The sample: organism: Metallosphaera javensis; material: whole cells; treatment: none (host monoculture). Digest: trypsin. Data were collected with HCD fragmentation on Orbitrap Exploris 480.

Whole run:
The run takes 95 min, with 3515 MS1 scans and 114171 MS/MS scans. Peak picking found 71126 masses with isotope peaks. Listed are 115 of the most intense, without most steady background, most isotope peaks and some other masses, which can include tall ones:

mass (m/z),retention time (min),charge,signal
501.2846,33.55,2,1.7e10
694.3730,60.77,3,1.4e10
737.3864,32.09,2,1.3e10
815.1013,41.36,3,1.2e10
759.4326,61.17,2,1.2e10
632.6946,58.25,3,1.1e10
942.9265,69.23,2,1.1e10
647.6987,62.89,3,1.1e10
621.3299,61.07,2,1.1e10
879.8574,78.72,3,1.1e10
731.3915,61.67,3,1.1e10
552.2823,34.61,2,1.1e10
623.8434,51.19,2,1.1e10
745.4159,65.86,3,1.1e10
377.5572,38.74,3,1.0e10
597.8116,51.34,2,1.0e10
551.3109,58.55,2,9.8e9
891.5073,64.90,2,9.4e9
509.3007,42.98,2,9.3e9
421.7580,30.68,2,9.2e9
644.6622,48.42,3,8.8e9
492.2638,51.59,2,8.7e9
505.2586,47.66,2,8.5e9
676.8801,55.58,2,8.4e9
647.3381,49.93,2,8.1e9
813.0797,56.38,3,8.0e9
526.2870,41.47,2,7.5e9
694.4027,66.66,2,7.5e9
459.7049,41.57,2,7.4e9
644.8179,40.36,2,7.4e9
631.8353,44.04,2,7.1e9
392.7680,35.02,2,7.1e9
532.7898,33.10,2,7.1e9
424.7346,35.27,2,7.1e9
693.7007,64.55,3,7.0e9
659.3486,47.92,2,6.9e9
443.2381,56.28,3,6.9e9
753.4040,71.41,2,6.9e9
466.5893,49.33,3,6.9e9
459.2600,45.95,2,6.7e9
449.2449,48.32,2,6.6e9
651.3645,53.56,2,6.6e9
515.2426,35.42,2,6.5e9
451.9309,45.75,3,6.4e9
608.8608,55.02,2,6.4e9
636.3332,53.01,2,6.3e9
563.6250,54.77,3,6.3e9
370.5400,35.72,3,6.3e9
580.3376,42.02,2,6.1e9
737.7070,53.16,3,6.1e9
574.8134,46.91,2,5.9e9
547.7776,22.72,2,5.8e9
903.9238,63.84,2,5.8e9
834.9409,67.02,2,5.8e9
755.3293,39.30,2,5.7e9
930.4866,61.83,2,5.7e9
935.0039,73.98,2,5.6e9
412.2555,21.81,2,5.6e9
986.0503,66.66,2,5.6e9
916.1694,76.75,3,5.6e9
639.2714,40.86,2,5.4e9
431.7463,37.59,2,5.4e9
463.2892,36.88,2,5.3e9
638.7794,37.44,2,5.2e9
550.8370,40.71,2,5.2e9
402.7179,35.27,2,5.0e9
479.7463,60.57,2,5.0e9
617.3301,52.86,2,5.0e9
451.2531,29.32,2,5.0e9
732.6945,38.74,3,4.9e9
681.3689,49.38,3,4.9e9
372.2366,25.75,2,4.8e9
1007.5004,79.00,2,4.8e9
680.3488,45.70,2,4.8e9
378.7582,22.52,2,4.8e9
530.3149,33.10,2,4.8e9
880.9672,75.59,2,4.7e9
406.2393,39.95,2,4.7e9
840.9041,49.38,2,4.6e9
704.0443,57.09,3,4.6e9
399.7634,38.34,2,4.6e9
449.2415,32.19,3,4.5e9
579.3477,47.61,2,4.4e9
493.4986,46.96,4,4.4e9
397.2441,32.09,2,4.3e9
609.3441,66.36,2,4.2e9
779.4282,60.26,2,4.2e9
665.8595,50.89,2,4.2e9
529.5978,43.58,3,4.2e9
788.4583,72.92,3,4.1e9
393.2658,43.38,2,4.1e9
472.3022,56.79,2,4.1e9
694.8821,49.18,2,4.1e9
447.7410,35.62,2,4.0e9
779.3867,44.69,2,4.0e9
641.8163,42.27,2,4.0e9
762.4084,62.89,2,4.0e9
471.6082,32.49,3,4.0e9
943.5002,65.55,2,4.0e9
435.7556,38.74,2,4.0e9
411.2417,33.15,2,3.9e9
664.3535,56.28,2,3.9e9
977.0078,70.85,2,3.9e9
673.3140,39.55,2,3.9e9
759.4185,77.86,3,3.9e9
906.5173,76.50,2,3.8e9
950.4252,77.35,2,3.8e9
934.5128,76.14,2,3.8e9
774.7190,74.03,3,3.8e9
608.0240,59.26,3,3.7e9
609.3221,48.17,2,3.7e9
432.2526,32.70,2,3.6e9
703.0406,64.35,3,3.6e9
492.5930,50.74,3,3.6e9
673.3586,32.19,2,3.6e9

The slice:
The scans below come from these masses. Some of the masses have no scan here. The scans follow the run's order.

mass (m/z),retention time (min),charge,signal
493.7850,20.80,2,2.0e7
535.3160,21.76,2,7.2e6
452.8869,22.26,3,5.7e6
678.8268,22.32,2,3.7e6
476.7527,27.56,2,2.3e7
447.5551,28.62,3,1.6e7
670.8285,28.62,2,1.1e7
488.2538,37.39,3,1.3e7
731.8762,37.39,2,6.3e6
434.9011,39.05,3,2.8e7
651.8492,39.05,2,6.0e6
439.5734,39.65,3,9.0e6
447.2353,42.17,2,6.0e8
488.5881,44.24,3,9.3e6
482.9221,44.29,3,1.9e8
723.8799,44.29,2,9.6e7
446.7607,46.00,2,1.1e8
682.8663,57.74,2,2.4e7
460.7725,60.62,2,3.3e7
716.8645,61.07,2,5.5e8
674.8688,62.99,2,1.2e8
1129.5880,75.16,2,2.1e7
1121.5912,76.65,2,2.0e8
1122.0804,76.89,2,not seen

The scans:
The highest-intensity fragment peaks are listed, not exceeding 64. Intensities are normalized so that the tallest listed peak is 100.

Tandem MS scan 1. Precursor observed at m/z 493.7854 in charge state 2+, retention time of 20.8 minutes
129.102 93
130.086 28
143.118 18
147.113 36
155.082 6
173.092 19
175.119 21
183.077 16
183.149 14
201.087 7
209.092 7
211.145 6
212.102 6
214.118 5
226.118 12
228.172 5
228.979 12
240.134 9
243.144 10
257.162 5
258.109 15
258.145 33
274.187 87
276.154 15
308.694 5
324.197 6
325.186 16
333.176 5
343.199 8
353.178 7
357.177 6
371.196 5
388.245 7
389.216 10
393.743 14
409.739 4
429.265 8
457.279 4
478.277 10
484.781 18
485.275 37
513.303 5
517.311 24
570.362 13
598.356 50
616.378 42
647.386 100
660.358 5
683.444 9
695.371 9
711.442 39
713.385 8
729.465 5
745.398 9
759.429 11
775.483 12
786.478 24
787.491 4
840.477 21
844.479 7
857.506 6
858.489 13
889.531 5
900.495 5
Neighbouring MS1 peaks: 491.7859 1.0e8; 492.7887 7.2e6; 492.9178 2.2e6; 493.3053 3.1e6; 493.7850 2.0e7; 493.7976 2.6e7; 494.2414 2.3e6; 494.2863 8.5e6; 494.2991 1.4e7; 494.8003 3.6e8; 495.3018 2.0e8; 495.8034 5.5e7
Peak identities: -
Best candidate: no confident match

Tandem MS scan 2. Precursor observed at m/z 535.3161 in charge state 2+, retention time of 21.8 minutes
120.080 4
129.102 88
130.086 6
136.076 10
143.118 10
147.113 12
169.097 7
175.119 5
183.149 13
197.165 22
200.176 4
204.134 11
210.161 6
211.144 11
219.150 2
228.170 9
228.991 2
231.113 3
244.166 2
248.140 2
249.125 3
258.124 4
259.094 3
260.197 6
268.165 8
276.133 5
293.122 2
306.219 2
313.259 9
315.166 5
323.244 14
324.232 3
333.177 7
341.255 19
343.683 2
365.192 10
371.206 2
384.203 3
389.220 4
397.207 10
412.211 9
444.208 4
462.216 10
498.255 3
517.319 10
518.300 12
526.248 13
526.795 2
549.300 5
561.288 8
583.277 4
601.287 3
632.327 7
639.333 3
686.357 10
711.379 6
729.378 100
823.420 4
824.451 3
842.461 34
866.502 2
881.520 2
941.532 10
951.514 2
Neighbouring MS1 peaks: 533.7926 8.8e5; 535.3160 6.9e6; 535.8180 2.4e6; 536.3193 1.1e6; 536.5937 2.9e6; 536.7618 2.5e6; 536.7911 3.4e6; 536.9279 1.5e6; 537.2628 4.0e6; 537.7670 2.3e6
Peak identities: 729.378 is y7, 129.102 is y1-18, 842.461 is y8, 341.255 is b3, 323.244 is b3-18, 526.248 is int PAVEE, 147.113 is y1, 204.134 is y2, 211.144 is b2-17, 462.216 is y4, 365.192 is y7^2+, 397.207 is int PAVE, 941.532 is y9, 313.259 is a3, 228.170 is b2, 561.288 is y5, 268.165 is int PAV, 632.327 is y6, 333.177 is y3, 169.097 is int PA, 210.161 is b2-18, 130.086 is y1-17, 315.166 is y3-18, 444.208 is y4-18, 583.277 is int PAVEEG, 200.176 is a2, 324.232 is b3-17, 824.451 is y8-18, 259.094 is int EE, 866.502 is b8
Best candidate: KVIPAVEEGK
Match confidence: confident
Next best: n/a

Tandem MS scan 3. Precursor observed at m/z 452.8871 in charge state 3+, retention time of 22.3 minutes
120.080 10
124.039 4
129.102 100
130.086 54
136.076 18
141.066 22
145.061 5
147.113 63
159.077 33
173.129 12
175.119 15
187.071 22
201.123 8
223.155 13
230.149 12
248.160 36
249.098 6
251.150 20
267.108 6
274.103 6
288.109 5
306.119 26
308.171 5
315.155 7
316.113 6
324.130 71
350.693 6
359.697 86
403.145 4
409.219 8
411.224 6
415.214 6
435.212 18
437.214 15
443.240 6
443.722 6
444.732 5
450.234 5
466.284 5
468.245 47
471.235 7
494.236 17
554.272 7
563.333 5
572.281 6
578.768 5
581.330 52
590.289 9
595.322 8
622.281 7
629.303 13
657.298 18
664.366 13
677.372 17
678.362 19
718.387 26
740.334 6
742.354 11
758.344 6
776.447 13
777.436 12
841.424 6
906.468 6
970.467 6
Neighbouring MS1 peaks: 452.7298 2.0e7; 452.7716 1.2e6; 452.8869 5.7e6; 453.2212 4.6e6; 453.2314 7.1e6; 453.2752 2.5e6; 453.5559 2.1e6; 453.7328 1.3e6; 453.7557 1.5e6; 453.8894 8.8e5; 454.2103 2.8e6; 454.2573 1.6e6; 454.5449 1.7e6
Peak identities: 678.362 is y5-64, 136.076 is imm. Y, 175.119 is y1, 230.149 is a3, 173.129 is a2, 742.354 is y5, 590.289 is y10-64^2+, 201.123 is b2, 595.322 is y4, 622.281 is y10^2+, 841.424 is y6, 970.467 is y7, 906.468 is y7-64, 578.768 is y9^2+
Best candidate: LSGEEVM(+15.99)EYKR
Match confidence: fairly confident
Next best: n/a

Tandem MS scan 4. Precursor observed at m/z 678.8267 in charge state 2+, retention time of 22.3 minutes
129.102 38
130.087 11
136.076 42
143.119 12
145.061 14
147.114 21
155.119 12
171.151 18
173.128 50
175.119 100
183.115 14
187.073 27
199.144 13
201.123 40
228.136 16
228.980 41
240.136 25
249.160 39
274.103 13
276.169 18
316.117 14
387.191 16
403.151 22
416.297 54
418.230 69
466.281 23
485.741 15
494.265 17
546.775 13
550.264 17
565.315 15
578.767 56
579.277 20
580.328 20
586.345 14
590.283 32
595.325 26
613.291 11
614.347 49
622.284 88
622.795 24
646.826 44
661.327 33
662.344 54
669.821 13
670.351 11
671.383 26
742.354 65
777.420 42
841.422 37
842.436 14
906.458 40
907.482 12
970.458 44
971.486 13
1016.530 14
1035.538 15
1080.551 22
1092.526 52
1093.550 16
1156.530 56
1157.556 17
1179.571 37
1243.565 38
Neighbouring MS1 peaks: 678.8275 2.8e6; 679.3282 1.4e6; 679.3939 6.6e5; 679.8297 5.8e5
Same neutral mass as scan 3, at another charge and at about the same time. Shared peaks include scan 3's b2, y1, y4, y5, y6, y7, y9^2+ and y10^2+.
Peak identities: 175.119 is y1, 622.284 is y10^2+, 742.354 is y5, 578.767 is y9^2+, 1156.530 is y9, 1092.526 is y9-64, 173.128 is a2, 646.826 is prec-64^2+, 970.458 is y7, 136.076 is imm. Y, 201.123 is b2, 1243.565 is y10, 841.422 is y6, 1179.571 is y10-64, 590.283 is y10-64^2+, 187.073 is int GE, 595.325 is y4, 240.136 is b3-18, 466.281 is y3, 550.264 is y8^2+, 387.191 is b4, 485.741 is y7^2+, 183.115 is b2-18, 145.061 is int SG, 274.103 is int SGE, 669.821 is prec-18^2+
Best candidate: LSGEEVM(+15.99)EYKR
Match confidence: confident
Next best: n/a

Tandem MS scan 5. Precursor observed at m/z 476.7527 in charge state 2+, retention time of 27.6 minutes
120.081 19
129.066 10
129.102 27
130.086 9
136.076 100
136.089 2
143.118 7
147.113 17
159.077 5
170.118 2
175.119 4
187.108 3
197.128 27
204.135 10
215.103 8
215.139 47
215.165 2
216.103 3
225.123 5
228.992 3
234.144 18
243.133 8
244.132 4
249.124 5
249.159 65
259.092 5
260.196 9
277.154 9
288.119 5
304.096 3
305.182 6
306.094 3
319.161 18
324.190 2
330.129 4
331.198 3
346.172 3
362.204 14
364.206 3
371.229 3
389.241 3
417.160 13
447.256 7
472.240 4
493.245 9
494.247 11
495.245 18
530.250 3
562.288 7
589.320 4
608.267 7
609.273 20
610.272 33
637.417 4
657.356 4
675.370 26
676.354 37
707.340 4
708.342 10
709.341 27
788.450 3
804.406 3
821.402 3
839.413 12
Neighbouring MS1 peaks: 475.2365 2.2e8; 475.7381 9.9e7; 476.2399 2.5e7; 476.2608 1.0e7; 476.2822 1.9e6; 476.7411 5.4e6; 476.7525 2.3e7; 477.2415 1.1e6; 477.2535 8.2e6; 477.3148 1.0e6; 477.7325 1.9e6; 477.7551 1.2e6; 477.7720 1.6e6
Peak identities: 136.076 is imm. Y, 249.159 is a2, 676.354 is y6, 129.102 is y1-18, 147.113 is y1, 417.160 is int SAEE, 839.413 is y7, 277.154 is b2, 130.086 is y1-17, 260.196 is y2, 288.119 is int SAE, 589.320 is y5, 330.129 is int AEE, 821.402 is y7-18, 389.241 is y3, 346.172 is b3-18, 371.229 is y3-18
Best candidate: LYSAEEIK
Match confidence: confident
Next best: n/a
Likely also present: EIVDMGASK/2 at m/z 475.24, with 234.144 is y2, 243.133 is b2, 305.182 is y3, 362.204 is y4, 493.245 is y5, 608.267 is y6, 707.340 is y7

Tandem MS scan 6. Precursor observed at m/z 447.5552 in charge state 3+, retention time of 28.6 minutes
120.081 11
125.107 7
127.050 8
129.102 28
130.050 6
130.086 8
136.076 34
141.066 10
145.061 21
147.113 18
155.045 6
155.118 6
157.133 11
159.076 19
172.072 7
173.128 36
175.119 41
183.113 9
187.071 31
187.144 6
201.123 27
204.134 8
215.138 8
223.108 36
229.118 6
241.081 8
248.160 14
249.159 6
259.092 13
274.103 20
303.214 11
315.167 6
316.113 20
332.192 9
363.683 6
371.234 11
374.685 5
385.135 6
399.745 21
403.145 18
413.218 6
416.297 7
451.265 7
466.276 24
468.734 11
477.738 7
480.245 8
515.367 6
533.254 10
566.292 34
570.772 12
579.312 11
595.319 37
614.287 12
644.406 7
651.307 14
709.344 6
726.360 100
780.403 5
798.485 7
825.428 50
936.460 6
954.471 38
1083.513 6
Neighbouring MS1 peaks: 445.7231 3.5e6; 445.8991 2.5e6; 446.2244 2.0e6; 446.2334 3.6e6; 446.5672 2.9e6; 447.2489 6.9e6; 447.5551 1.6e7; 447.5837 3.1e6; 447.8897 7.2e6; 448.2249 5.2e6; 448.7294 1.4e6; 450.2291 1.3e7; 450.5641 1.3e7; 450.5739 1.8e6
Against scan 4, this peptide measures about 16.00 Da lighter. Recurring here: scan 4's b2, y1, y3 and y4. Shifted by that mass, divided by the ion's charge: scan 4's y5 to 726.360, y6 to 825.428, y7 to 954.471, y7^2+ to 477.738, y9^2+ to 570.772.
Peak identities: 726.360 is y5, 825.428 is y6, 175.119 is y1, 954.471 is y7, 595.319 is y4, 173.128 is a2, 136.076 is imm. Y, 187.071 is int GE, 201.123 is b2, 466.276 is y3, 145.061 is int SG, 274.103 is int SGE, 316.113 is int GEE, 159.076 is int GE-28, 403.145 is int SGEE, 259.092 is int EE, 614.287 is y10^2+, 570.772 is y9^2+, 468.734 is y7-18^2+, 303.214 is y2, 533.254 is y8-18^2+, 183.113 is b2-18, 127.050 is int SG-18, 241.081 is int EE-18, 477.738 is y7^2+, 936.460 is y7-18, 229.118 is int EV, 413.218 is y6^2+, 363.683 is y5^2+, 1083.513 is y8
Best candidate: LSGEEVMEYKR
Match confidence: confident
Next best: n/a

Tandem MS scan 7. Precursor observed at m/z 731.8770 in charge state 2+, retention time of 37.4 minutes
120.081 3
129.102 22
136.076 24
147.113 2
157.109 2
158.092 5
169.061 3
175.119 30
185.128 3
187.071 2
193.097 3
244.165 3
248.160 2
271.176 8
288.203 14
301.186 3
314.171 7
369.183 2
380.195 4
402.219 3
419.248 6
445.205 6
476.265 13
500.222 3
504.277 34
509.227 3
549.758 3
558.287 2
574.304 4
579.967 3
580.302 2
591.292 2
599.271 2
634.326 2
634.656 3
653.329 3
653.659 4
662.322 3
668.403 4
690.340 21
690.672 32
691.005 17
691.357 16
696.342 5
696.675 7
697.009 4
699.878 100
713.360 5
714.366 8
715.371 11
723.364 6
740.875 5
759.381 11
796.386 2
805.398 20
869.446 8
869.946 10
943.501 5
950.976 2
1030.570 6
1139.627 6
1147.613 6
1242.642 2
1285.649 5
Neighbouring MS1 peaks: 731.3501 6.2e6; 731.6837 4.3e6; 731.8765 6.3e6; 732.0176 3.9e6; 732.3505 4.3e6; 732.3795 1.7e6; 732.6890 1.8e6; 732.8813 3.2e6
Peak identities: 699.878 is prec-64^2+, 175.119 is y1, 714.366 is b6, 1030.570 is y9, 723.364 is prec-17^2+, 696.342 is b6-18, 158.092 is y1-17, 120.081 is imm. F, 1242.642 is y11-64, 580.302 is y10^2+, 157.109 is y1-18
Best candidate: RM(+15.99)EPIAEIAFNR
Match confidence: fairly confident
Next best: n/a

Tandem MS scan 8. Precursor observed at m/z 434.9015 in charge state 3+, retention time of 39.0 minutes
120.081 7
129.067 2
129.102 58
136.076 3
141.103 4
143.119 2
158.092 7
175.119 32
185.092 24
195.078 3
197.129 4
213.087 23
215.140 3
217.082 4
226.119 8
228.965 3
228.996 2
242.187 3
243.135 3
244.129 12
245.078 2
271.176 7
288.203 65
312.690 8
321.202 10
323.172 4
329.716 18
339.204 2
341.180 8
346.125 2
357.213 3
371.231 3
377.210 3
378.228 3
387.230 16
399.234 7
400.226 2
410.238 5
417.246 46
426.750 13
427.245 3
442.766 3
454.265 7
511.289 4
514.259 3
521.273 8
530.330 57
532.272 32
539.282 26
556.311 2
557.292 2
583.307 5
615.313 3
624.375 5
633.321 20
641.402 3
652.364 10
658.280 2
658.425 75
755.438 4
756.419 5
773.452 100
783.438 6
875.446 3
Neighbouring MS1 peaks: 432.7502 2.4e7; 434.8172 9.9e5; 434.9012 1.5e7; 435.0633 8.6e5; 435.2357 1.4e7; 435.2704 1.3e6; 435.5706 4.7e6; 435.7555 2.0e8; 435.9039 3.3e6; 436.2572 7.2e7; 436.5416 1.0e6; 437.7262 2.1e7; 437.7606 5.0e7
Peak identities: 288.203 is y2, 417.246 is y3, 532.272 is y4, 175.119 is y1, 539.282 is b5-18, 633.321 is y5, 652.364 is b6-18, 399.234 is y3-18, 158.092 is y1-17, 271.176 is y2-17, 410.238 is b4-18, 875.446 is y7, 371.231 is int LKE, 615.313 is y5-18, 514.259 is y4-18, 377.210 is b7-18^2+, 346.125 is int TDE, 557.292 is b5
Best candidate: EGLKEITDEIR
Match confidence: confident
Next best: n/a

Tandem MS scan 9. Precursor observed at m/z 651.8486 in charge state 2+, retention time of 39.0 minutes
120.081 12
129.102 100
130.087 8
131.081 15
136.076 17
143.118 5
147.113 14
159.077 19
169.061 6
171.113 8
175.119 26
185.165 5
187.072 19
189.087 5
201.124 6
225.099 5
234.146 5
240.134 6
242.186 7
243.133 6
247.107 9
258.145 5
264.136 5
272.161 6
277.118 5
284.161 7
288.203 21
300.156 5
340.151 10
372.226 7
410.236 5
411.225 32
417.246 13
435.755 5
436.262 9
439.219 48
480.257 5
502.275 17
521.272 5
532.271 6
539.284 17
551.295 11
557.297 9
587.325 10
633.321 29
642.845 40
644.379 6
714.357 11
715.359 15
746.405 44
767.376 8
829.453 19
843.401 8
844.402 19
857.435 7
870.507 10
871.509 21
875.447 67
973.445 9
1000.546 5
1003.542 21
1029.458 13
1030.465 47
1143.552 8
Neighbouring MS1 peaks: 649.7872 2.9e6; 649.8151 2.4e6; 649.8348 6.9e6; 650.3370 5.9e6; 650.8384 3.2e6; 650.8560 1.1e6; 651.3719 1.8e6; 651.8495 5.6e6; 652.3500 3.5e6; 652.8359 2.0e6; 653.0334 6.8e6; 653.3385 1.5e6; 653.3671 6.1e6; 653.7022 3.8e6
Same neutral mass as scan 8, in a different charge state and at about the same time. Shared peaks include that scan's b5, y1, y2, y3, y4, y5 and y7.
Peak identities: 875.447 is y7, 746.405 is y6, 642.845 is prec-18^2+, 411.225 is b4-17, 633.321 is y5, 175.119 is y1, 1003.542 is y8, 288.203 is y2, 187.072 is b2, 159.077 is a2, 502.275 is y8^2+, 539.284 is b5-18, 417.246 is y3, 587.325 is y10^2+, 557.297 is b5, 171.113 is int GL, 242.186 is int LK, 857.435 is y7-18, 240.134 is int KE-18, 243.133 is int EI, 532.271 is y4, 169.061 is b2-18, 272.161 is a3, 143.118 is int GL-28, 300.156 is b3, 410.236 is b4-18, 258.145 is int KE
Best candidate: EGLKEITDEIR
Match confidence: confident
Next best: n/a

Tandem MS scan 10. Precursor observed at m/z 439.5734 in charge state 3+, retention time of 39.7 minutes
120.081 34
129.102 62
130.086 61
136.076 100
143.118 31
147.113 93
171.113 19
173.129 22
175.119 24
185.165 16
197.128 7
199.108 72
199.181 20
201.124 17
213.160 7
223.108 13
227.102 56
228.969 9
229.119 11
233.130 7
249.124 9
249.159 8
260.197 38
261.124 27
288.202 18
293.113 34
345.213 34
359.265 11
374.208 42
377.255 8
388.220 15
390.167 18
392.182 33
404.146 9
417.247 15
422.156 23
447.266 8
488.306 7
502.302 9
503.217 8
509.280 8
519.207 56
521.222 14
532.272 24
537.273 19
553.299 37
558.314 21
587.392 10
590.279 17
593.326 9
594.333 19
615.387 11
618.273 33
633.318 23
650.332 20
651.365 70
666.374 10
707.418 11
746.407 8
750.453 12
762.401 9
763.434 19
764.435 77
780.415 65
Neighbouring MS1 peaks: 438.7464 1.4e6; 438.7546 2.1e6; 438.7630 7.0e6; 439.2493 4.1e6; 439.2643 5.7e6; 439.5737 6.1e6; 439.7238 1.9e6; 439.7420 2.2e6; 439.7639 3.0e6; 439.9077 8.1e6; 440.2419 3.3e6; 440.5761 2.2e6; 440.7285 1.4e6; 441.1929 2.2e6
Peak identities: 553.299 is b5-18, 532.272 is y4, 175.119 is y1, 633.318 is y5, 594.333 is y10^2+, 288.202 is y2, 417.247 is y3, 666.374 is b6-18, 746.407 is y6, 509.280 is y8^2+
Best candidate: EGLK(+14.02)EITDEIR
Match confidence: doubtful
Next best: EGLKE(+14.02)ITDEIR (doubtful)
These differ only in where the modification sits.

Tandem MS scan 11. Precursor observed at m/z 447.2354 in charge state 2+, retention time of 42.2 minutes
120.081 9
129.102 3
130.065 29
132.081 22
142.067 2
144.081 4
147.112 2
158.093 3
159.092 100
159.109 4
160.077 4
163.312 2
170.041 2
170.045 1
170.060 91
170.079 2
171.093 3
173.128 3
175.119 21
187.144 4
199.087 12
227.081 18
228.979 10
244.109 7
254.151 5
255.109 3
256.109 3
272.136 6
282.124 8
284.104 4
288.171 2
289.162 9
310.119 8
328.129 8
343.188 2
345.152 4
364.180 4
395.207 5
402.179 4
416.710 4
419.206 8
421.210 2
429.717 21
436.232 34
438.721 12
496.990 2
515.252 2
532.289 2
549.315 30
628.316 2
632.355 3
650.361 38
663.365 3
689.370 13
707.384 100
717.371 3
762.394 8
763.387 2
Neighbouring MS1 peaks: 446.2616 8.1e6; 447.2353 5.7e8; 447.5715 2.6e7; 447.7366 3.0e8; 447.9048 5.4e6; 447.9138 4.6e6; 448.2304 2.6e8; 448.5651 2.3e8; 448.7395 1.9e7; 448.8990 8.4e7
Peak identities: 707.384 is y6, 159.092 is imm. W, 650.361 is y5, 436.232 is y3, 549.315 is y4, 175.119 is y1, 689.370 is y6-18, 438.721 is prec-17^2+, 120.081 is imm. F, 289.162 is y2, 419.206 is y3-17, 244.109 is b2, 272.136 is y2-17, 345.152 is b3, 158.093 is y1-17, 632.355 is y5-18, 532.289 is y4-17
Best candidate: WGTLFNR
Match confidence: confident
Next best: n/a

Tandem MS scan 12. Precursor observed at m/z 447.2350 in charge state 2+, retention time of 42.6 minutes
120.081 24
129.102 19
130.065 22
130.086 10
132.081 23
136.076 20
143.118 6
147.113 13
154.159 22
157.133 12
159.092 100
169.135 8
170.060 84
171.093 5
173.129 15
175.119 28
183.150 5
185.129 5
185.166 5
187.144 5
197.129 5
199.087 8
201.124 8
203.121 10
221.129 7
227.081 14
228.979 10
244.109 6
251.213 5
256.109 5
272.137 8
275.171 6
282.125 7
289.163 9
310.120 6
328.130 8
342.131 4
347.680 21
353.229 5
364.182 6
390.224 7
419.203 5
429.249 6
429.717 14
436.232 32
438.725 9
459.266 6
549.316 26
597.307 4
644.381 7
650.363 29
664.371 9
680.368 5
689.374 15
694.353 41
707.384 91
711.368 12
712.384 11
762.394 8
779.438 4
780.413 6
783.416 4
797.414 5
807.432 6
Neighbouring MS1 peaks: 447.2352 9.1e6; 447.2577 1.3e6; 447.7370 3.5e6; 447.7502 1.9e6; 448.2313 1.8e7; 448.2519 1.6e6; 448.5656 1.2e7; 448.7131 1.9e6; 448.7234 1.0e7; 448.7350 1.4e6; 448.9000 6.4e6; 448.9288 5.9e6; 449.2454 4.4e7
Same precursor as scan 11 and at about the same time. Shared peaks include that scan's b2, y1, y2, y3, y4, y5 and y6.
Peak identities: 159.092 is imm. W, 707.384 is y6, 436.232 is y3, 650.363 is y5, 175.119 is y1, 549.316 is y4, 120.081 is imm. F, 689.374 is y6-18, 438.725 is prec-17^2+, 289.163 is y2, 272.137 is y2-17, 244.109 is b2, 419.203 is y3-17
Best candidate: WGTLFNR
Match confidence: confident
Next best: n/a

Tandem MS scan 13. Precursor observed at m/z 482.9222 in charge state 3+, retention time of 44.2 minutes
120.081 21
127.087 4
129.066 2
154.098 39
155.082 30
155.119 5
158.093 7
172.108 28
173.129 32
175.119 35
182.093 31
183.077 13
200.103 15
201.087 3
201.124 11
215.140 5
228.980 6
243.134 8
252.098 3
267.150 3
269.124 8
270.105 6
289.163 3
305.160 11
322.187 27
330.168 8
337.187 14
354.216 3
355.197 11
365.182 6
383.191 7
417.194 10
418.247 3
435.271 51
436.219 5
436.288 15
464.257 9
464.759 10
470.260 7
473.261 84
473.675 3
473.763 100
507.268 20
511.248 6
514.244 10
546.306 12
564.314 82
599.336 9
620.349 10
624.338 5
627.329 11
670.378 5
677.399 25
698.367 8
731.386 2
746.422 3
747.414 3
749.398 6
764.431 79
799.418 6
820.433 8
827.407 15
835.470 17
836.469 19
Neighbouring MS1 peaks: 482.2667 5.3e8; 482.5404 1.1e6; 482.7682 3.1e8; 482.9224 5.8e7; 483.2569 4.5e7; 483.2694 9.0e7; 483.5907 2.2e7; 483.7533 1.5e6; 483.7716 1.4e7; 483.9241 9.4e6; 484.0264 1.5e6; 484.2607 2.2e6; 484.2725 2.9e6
Peak identities: 175.119 is y1, 120.081 is imm. F, 507.268 is y4, 827.407 is b7, 305.160 is b5-18^2+, 627.329 is b5, 417.194 is b3, 514.244 is b4, 620.349 is y5, 599.336 is a5, 820.433 is y7, 698.367 is b6, 158.093 is y1-17, 799.418 is a7, 749.398 is y6, 289.163 is y2, 731.386 is y6-18
Best candidate: RMEPIAEIAFNR
Match confidence: confident
Next best: n/a
Likely also present: QASLELFR/2 at m/z 482.27, with 200.103 is b2, 322.187 is y2, 435.271 is y3, 564.314 is y4, 677.399 is y5, 764.431 is y6, 835.470 is y7

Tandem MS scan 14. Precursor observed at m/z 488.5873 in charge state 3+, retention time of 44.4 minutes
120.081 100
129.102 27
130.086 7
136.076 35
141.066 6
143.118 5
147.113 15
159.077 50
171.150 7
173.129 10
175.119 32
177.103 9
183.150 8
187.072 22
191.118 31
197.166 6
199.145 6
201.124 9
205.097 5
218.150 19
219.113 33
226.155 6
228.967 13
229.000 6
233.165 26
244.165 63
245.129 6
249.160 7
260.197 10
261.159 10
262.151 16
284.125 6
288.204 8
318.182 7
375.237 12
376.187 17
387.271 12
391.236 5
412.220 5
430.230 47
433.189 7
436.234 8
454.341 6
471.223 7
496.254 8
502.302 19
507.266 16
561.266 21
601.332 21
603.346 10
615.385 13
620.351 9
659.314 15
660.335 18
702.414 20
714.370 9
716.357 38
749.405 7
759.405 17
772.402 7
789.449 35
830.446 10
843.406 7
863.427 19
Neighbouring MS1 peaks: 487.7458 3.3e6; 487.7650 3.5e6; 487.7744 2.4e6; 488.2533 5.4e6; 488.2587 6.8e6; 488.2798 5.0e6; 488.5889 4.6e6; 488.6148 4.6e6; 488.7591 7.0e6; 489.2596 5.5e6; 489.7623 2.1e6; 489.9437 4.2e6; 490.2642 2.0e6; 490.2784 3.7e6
Peak identities: 120.081 is imm. F, 175.119 is y1, 507.266 is y4, 620.351 is y5, 714.370 is b6, 436.234 is y3, 843.406 is b7, 433.189 is b3, 749.405 is y6
Best candidate: RM(+15.99)EPIAEIAFNR at M+1
Match confidence: tentative
Next best: n/a

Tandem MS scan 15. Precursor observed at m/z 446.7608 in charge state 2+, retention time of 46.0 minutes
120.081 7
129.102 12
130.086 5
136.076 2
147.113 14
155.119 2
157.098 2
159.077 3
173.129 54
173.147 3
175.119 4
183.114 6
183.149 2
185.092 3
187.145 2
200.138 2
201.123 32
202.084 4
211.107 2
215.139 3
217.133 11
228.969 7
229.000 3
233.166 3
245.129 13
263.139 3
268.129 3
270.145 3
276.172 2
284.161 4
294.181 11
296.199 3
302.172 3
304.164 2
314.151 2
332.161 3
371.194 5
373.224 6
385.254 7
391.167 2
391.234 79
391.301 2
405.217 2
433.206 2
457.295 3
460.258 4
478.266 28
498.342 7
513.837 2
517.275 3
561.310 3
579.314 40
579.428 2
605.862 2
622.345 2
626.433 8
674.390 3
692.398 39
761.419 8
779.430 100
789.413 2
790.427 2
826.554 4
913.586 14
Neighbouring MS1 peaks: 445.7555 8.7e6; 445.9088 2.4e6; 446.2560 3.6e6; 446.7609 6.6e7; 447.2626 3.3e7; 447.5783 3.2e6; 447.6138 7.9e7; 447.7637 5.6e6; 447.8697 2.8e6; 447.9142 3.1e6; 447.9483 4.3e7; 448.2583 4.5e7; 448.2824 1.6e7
Peak identities: 779.430 is y7, 391.234 is y3, 173.129 is a2, 579.314 is y5, 692.398 is y6, 201.123 is b2, 478.266 is y4, 147.113 is y1, 245.129 is int PF, 129.102 is y1-18, 217.133 is int PF-28, 294.181 is y2, 761.419 is y7-18, 120.081 is imm. F, 373.224 is y3-18, 183.114 is b2-18, 130.086 is y1-17, 460.258 is y4-18, 284.161 is int SIT-18, 332.161 is int SPF, 215.139 is int IT, 296.199 is b3-18, 185.092 is int SP, 302.172 is int SIT, 674.390 is y6-18, 433.206 is int TSPF, 314.151 is int SPF-18, 187.145 is int IT-28, 276.172 is y2-18, 157.098 is int SP-28
Best candidate: ISITSPFK
Match confidence: confident
Next best: n/a

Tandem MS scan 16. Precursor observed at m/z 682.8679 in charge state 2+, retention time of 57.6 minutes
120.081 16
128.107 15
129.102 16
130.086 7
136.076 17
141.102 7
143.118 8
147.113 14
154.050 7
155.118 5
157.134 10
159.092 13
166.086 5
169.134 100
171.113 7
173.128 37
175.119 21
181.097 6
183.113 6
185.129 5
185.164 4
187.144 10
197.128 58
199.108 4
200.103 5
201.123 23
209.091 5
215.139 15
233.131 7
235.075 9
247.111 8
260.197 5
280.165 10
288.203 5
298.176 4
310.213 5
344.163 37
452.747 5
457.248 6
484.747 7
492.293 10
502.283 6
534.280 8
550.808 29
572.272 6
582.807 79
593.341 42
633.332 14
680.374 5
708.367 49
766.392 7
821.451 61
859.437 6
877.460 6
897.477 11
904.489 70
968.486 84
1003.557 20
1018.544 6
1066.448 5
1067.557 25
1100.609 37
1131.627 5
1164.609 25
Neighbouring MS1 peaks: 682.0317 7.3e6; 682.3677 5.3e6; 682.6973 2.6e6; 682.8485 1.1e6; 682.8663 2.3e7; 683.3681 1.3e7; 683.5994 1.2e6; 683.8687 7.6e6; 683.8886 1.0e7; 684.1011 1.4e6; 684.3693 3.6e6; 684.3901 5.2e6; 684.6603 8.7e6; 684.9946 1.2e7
Peak identities: 169.134 is int PV-28, 968.486 is y8, 582.807 is y10^2+, 904.489 is y8-64, 821.451 is y7, 197.128 is int PV, 708.367 is y6, 593.341 is y5, 173.128 is a2, 1100.609 is y10-64, 344.163 is int PVM(+15.99), 550.808 is y10-64^2+, 1164.609 is y10, 1067.557 is y9, 201.123 is b2, 175.119 is y1, 1003.557 is y9-64, 120.081 is imm. F, 633.332 is y11^2+, 280.165 is b3-18, 492.293 is y4, 534.280 is y9^2+, 247.111 is int VM(+15.99), 484.747 is y8^2+, 171.113 is int TP-28, 572.272 is int PVM(+15.99)ID, 183.113 is b2-18, 457.248 is int PVM(+15.99)I, 502.283 is y9-64^2+, 181.097 is int TP-18, 452.747 is y8-64^2+, 288.203 is y2, 199.108 is int TP, 298.176 is b3
Best candidate: VTPVM(+15.99)IDTGFLR
Match confidence: confident
Next best: n/a

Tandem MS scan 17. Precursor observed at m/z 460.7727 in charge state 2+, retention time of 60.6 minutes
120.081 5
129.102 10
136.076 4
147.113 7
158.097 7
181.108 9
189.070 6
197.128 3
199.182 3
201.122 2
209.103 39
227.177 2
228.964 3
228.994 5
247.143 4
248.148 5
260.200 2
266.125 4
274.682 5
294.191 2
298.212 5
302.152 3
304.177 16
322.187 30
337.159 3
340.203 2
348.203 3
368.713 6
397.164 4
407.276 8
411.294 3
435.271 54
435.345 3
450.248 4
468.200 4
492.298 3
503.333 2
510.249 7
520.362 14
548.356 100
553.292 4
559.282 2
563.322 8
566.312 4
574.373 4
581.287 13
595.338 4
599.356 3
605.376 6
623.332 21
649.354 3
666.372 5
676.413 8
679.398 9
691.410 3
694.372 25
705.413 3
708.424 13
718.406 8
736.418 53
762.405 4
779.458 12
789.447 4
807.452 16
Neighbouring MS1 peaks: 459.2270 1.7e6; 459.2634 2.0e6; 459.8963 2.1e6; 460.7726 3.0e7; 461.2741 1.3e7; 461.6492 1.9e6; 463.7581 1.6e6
Peak identities: -
Best candidate: not identified

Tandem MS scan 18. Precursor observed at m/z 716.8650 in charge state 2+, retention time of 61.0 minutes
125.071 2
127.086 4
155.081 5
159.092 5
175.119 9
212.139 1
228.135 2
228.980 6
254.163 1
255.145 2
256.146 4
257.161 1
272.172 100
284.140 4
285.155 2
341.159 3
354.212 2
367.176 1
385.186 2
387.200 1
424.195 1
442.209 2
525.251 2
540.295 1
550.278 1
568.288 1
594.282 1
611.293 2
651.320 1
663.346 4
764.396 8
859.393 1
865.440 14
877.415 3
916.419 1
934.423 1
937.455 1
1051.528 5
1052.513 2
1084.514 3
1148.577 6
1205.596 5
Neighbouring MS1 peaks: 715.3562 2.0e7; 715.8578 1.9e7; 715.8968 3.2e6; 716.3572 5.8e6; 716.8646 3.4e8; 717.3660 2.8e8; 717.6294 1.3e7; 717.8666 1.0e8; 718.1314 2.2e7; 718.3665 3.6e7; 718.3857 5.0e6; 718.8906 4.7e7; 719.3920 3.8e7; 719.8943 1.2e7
Peak identities: 272.172 is y2, 865.440 is y7, 175.119 is y1, 764.396 is y6, 1148.577 is y9, 1205.596 is y10, 155.081 is int GP, 1051.528 is y8, 159.092 is imm. W, 127.086 is int GP-28, 256.146 is int PW-28, 663.346 is y5, 284.140 is int PW, 341.159 is int GPW, 255.145 is y2-17, 442.209 is int GPWT, 228.135 is b3, 385.186 is int PWT, 285.155 is b4, 540.295 is a6, 367.176 is int PWT-18, 254.163 is y2-18, 568.288 is b6, 387.200 is y3, 550.278 is b6-18, 257.161 is a4, 651.320 is b7-18
Best candidate: GGIGPWTTYIDPR
Match confidence: confident
Next best: n/a

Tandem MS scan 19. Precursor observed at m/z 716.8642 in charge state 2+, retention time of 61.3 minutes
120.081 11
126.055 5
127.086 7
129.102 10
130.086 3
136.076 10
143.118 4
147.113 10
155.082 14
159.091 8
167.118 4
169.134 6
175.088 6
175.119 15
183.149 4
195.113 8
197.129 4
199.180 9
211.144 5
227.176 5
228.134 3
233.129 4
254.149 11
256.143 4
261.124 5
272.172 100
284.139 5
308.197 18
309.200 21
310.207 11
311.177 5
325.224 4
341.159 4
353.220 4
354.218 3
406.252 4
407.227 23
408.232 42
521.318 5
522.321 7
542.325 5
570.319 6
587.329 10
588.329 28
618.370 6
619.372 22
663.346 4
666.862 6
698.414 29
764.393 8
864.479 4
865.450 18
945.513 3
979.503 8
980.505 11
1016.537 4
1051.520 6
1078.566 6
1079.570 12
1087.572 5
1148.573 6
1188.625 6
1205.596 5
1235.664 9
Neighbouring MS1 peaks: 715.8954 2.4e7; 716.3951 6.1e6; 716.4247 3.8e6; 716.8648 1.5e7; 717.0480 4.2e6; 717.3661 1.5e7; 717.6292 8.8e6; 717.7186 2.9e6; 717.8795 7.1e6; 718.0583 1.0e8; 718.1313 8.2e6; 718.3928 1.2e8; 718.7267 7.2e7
The same precursor as scan 18 and at about the same time. The peaks in common include scan 18's y1, y2, y5, y6, y7, y8, y9 and y10.
Peak identities: 272.172 is y2, 865.450 is y7, 175.119 is y1, 136.076 is imm. Y, 764.393 is y6, 159.091 is imm. W, 1148.573 is y9, 1051.520 is y8, 1205.596 is y10, 663.346 is y5, 341.159 is int GPW, 228.134 is b3
Best candidate: GGIGPWTTYIDPR
Match confidence: confident
Next best: n/a

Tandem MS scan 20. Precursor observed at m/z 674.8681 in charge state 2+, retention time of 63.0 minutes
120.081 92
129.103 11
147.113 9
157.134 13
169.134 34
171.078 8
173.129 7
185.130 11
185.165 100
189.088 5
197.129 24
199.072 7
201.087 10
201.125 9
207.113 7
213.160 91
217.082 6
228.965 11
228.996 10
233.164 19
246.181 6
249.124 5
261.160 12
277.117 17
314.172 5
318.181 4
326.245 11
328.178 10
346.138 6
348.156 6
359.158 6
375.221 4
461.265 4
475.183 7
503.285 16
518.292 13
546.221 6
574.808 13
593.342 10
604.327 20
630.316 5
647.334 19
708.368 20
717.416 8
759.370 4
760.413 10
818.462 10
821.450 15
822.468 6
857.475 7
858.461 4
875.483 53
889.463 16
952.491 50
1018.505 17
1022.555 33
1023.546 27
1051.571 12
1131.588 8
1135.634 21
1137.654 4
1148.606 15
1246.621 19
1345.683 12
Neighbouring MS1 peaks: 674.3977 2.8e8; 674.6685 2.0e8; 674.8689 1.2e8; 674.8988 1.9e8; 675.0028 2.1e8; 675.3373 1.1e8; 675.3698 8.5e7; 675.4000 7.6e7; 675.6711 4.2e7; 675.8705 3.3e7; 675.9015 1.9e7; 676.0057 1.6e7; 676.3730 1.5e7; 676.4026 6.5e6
Against scan 16, the neutral mass is about 16.00 Da lighter. Recurring here: scan 16's b2, y5, y6 and y7. Moved by the same mass, divided by the ion's charge: scan 16's y8 to 952.491, y9 to 1051.571, y10 to 1148.606, y10^2+ to 574.808.
Peak identities: 120.081 is imm. F, 952.491 is y8, 708.368 is y6, 1148.606 is y10, 821.450 is y7, 574.808 is y10^2+, 1051.571 is y9, 593.342 is y5, 201.125 is b2, 1131.588 is y10-17, 173.129 is a2, 318.181 is int GFL
Best candidate: VTPVMIDTGFLR
Match confidence: confident
Next best: n/a

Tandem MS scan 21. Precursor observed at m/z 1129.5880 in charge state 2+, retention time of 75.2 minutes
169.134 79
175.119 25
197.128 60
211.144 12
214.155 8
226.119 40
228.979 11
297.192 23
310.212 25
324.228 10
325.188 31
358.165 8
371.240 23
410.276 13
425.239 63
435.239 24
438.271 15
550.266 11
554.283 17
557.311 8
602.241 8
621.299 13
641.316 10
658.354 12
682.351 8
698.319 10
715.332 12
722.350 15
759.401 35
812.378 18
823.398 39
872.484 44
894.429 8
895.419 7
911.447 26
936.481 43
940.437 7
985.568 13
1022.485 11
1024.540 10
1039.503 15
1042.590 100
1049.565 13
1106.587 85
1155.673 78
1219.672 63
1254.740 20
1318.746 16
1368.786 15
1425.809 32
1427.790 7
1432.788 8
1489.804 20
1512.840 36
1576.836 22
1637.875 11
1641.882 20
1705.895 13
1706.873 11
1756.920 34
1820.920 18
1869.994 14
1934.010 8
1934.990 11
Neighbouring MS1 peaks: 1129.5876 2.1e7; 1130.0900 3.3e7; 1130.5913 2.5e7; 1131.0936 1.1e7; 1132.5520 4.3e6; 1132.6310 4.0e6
Peak identities: 1042.590 is y10-64, 1106.587 is y10, 1155.673 is y11-64, 1219.672 is y11, 425.239 is int PVLD, 872.484 is y8-64, 936.481 is y8, 226.119 is b3, 823.398 is y7, 1512.840 is y15-64, 759.401 is y7-64, 1756.920 is y17-64, 1425.809 is y14-64, 325.188 is b4, 310.212 is int PVL, 175.119 is y1, 435.239 is y3, 297.192 is a4, 371.240 is y3-64, 1576.836 is y15, 1254.740 is y12-64, 1489.804 is y14, 1641.882 is y16-64, 1820.920 is y17, 554.283 is int PVLDE, 1318.746 is y12, 438.271 is b5, 722.350 is y6, 1039.503 is b11, 1368.786 is y13-64, 1869.994 is y18-64, 410.276 is a5, 1049.565 is y9, 985.568 is y9-64, 1705.895 is y16, 621.299 is y5, 658.354 is y6-64, 550.266 is y4, 1637.875 is b17, 1022.485 is b11-17, 641.316 is int PVLDES, 1432.788 is y13, 940.437 is b10
Best candidate: GAPVLDESGNVIGIITTADLM(+15.99)R
Match confidence: confident
Next best: n/a

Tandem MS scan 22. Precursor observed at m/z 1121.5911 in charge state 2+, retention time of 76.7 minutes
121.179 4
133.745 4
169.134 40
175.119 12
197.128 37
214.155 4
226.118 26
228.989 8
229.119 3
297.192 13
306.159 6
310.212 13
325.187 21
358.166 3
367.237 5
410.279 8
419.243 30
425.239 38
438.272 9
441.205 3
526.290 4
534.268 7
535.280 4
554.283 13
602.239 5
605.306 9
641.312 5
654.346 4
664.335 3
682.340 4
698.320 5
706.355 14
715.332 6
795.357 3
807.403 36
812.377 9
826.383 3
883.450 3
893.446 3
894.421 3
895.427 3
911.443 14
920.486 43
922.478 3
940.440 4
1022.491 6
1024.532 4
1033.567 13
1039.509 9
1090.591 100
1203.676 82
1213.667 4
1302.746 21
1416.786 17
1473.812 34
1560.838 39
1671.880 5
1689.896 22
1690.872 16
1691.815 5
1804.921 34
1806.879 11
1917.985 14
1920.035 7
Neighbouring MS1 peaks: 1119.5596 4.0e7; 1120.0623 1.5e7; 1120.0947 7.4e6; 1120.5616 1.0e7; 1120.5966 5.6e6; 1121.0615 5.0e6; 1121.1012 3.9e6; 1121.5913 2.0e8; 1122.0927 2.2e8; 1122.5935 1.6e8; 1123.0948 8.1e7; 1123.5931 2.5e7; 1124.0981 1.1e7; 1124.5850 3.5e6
Relative to scan 21, this peptide measures about 15.99 Da lighter. The peaks in common include scan 21's b3, b4, b5, b10, b11 and y1. Moved by the same mass: scan 21's y3 to 419.243, y4 to 534.268, y5 to 605.306, y6 to 706.355, y7 to 807.403.
Peak identities: 1090.591 is y10, 1203.676 is y11, 920.486 is y8, 169.134 is int PV-28, 1560.838 is y15, 425.239 is int PVLD, 197.128 is int PV, 807.403 is y7, 1804.921 is y17, 1473.812 is y14, 419.243 is y3, 226.118 is b3, 1689.896 is y16, 1302.746 is y12, 325.187 is b4, 1416.786 is y13, 1917.985 is y18, 706.355 is y6, 297.192 is a4, 310.212 is int PVL, 554.283 is int PVLDE, 1033.567 is y9, 175.119 is y1, 605.306 is y5, 1039.509 is b11, 438.272 is b5, 410.279 is a5, 534.268 is y4, 306.159 is y2, 1671.880 is y16-18, 641.312 is int PVLDES, 682.340 is b7, 654.346 is a7, 535.280 is b6-18, 940.440 is b10, 229.119 is int LD, 664.335 is b7-18
Best candidate: GAPVLDESGNVIGIITTADLMR
Match confidence: confident
Next best: n/a

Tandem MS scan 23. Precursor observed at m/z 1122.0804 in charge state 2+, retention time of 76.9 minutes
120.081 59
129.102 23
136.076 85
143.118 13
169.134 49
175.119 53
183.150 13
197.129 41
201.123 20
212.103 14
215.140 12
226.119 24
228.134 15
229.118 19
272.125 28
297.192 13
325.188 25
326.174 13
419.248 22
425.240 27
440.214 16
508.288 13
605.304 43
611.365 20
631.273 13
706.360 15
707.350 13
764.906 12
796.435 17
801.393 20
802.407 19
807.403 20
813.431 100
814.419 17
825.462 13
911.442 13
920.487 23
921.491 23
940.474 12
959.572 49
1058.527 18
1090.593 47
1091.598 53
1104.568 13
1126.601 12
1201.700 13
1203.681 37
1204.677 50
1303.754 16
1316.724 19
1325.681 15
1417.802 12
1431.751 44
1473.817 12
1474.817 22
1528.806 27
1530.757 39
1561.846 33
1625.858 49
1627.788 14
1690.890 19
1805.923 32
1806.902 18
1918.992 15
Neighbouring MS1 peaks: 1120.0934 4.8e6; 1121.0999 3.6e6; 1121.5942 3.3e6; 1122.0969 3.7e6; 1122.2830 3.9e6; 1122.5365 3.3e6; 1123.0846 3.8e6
Compared with scan 22, the neutral mass is about 0.98 Da heavier. Recurring here: that scan's y1, y3, y5, y6, y7, y8, y10 and y11. Shifted by that mass: scan 22's y14 to 1474.817, y15 to 1561.846, y16 to 1690.890, y17 to 1805.923, y18 to 1918.992.
Peak identities: 175.119 is y1, 1091.598 is y10 M+1, 1204.677 is y11 M+1, 1090.593 is y10, 605.304 is y5, 1203.681 is y11, 1561.846 is y15, 1805.923 is y17, 272.125 is int GN(+0.98)V, 425.240 is int PVLD, 325.188 is b4, 226.119 is b3, 921.491 is y8 M+1, 920.487 is y8, 1474.817 is y14, 419.248 is y3, 807.403 is y7, 1690.890 is y16, 1806.902 is b19-18, 1918.992 is y18, 706.360 is y6, 297.192 is a4
Best candidate: GAPVLDESGN(+0.98)VIGIITTADLMR
Match confidence: leaning
Next best: n/a

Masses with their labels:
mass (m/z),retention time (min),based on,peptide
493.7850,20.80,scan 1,unlabelled
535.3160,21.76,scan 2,KVIPAVEEGK
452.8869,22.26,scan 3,LSGEEVM(+15.99)EYKR
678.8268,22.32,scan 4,LSGEEVM(+15.99)EYKR
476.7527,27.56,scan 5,LYSAEEIK
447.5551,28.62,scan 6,LSGEEVMEYKR
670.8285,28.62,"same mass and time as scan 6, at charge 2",LSGEEVMEYKR
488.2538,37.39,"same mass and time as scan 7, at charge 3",RM(+15.99)EPIAEIAFNR
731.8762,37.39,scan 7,RM(+15.99)EPIAEIAFNR
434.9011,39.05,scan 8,EGLKEITDEIR
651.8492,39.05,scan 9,EGLKEITDEIR
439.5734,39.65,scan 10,EGLK(+14.02)EITDEIR (only a guess)
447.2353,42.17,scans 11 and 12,WGTLFNR
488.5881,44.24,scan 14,RM(+15.99)EPIAEIAFNR at M+1 (uncertain)
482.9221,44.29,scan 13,RMEPIAEIAFNR
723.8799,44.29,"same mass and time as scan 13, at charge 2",RMEPIAEIAFNR
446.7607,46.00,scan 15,ISITSPFK
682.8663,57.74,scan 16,VTPVM(+15.99)IDTGFLR
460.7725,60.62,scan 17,unlabelled
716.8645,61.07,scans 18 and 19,GGIGPWTTYIDPR
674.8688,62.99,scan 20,VTPVMIDTGFLR
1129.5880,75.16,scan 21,GAPVLDESGNVIGIITTADLM(+15.99)R
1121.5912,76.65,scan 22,GAPVLDESGNVIGIITTADLMR
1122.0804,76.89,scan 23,GAPVLDESGN(+0.98)VIGIITTADLMR (uncertain)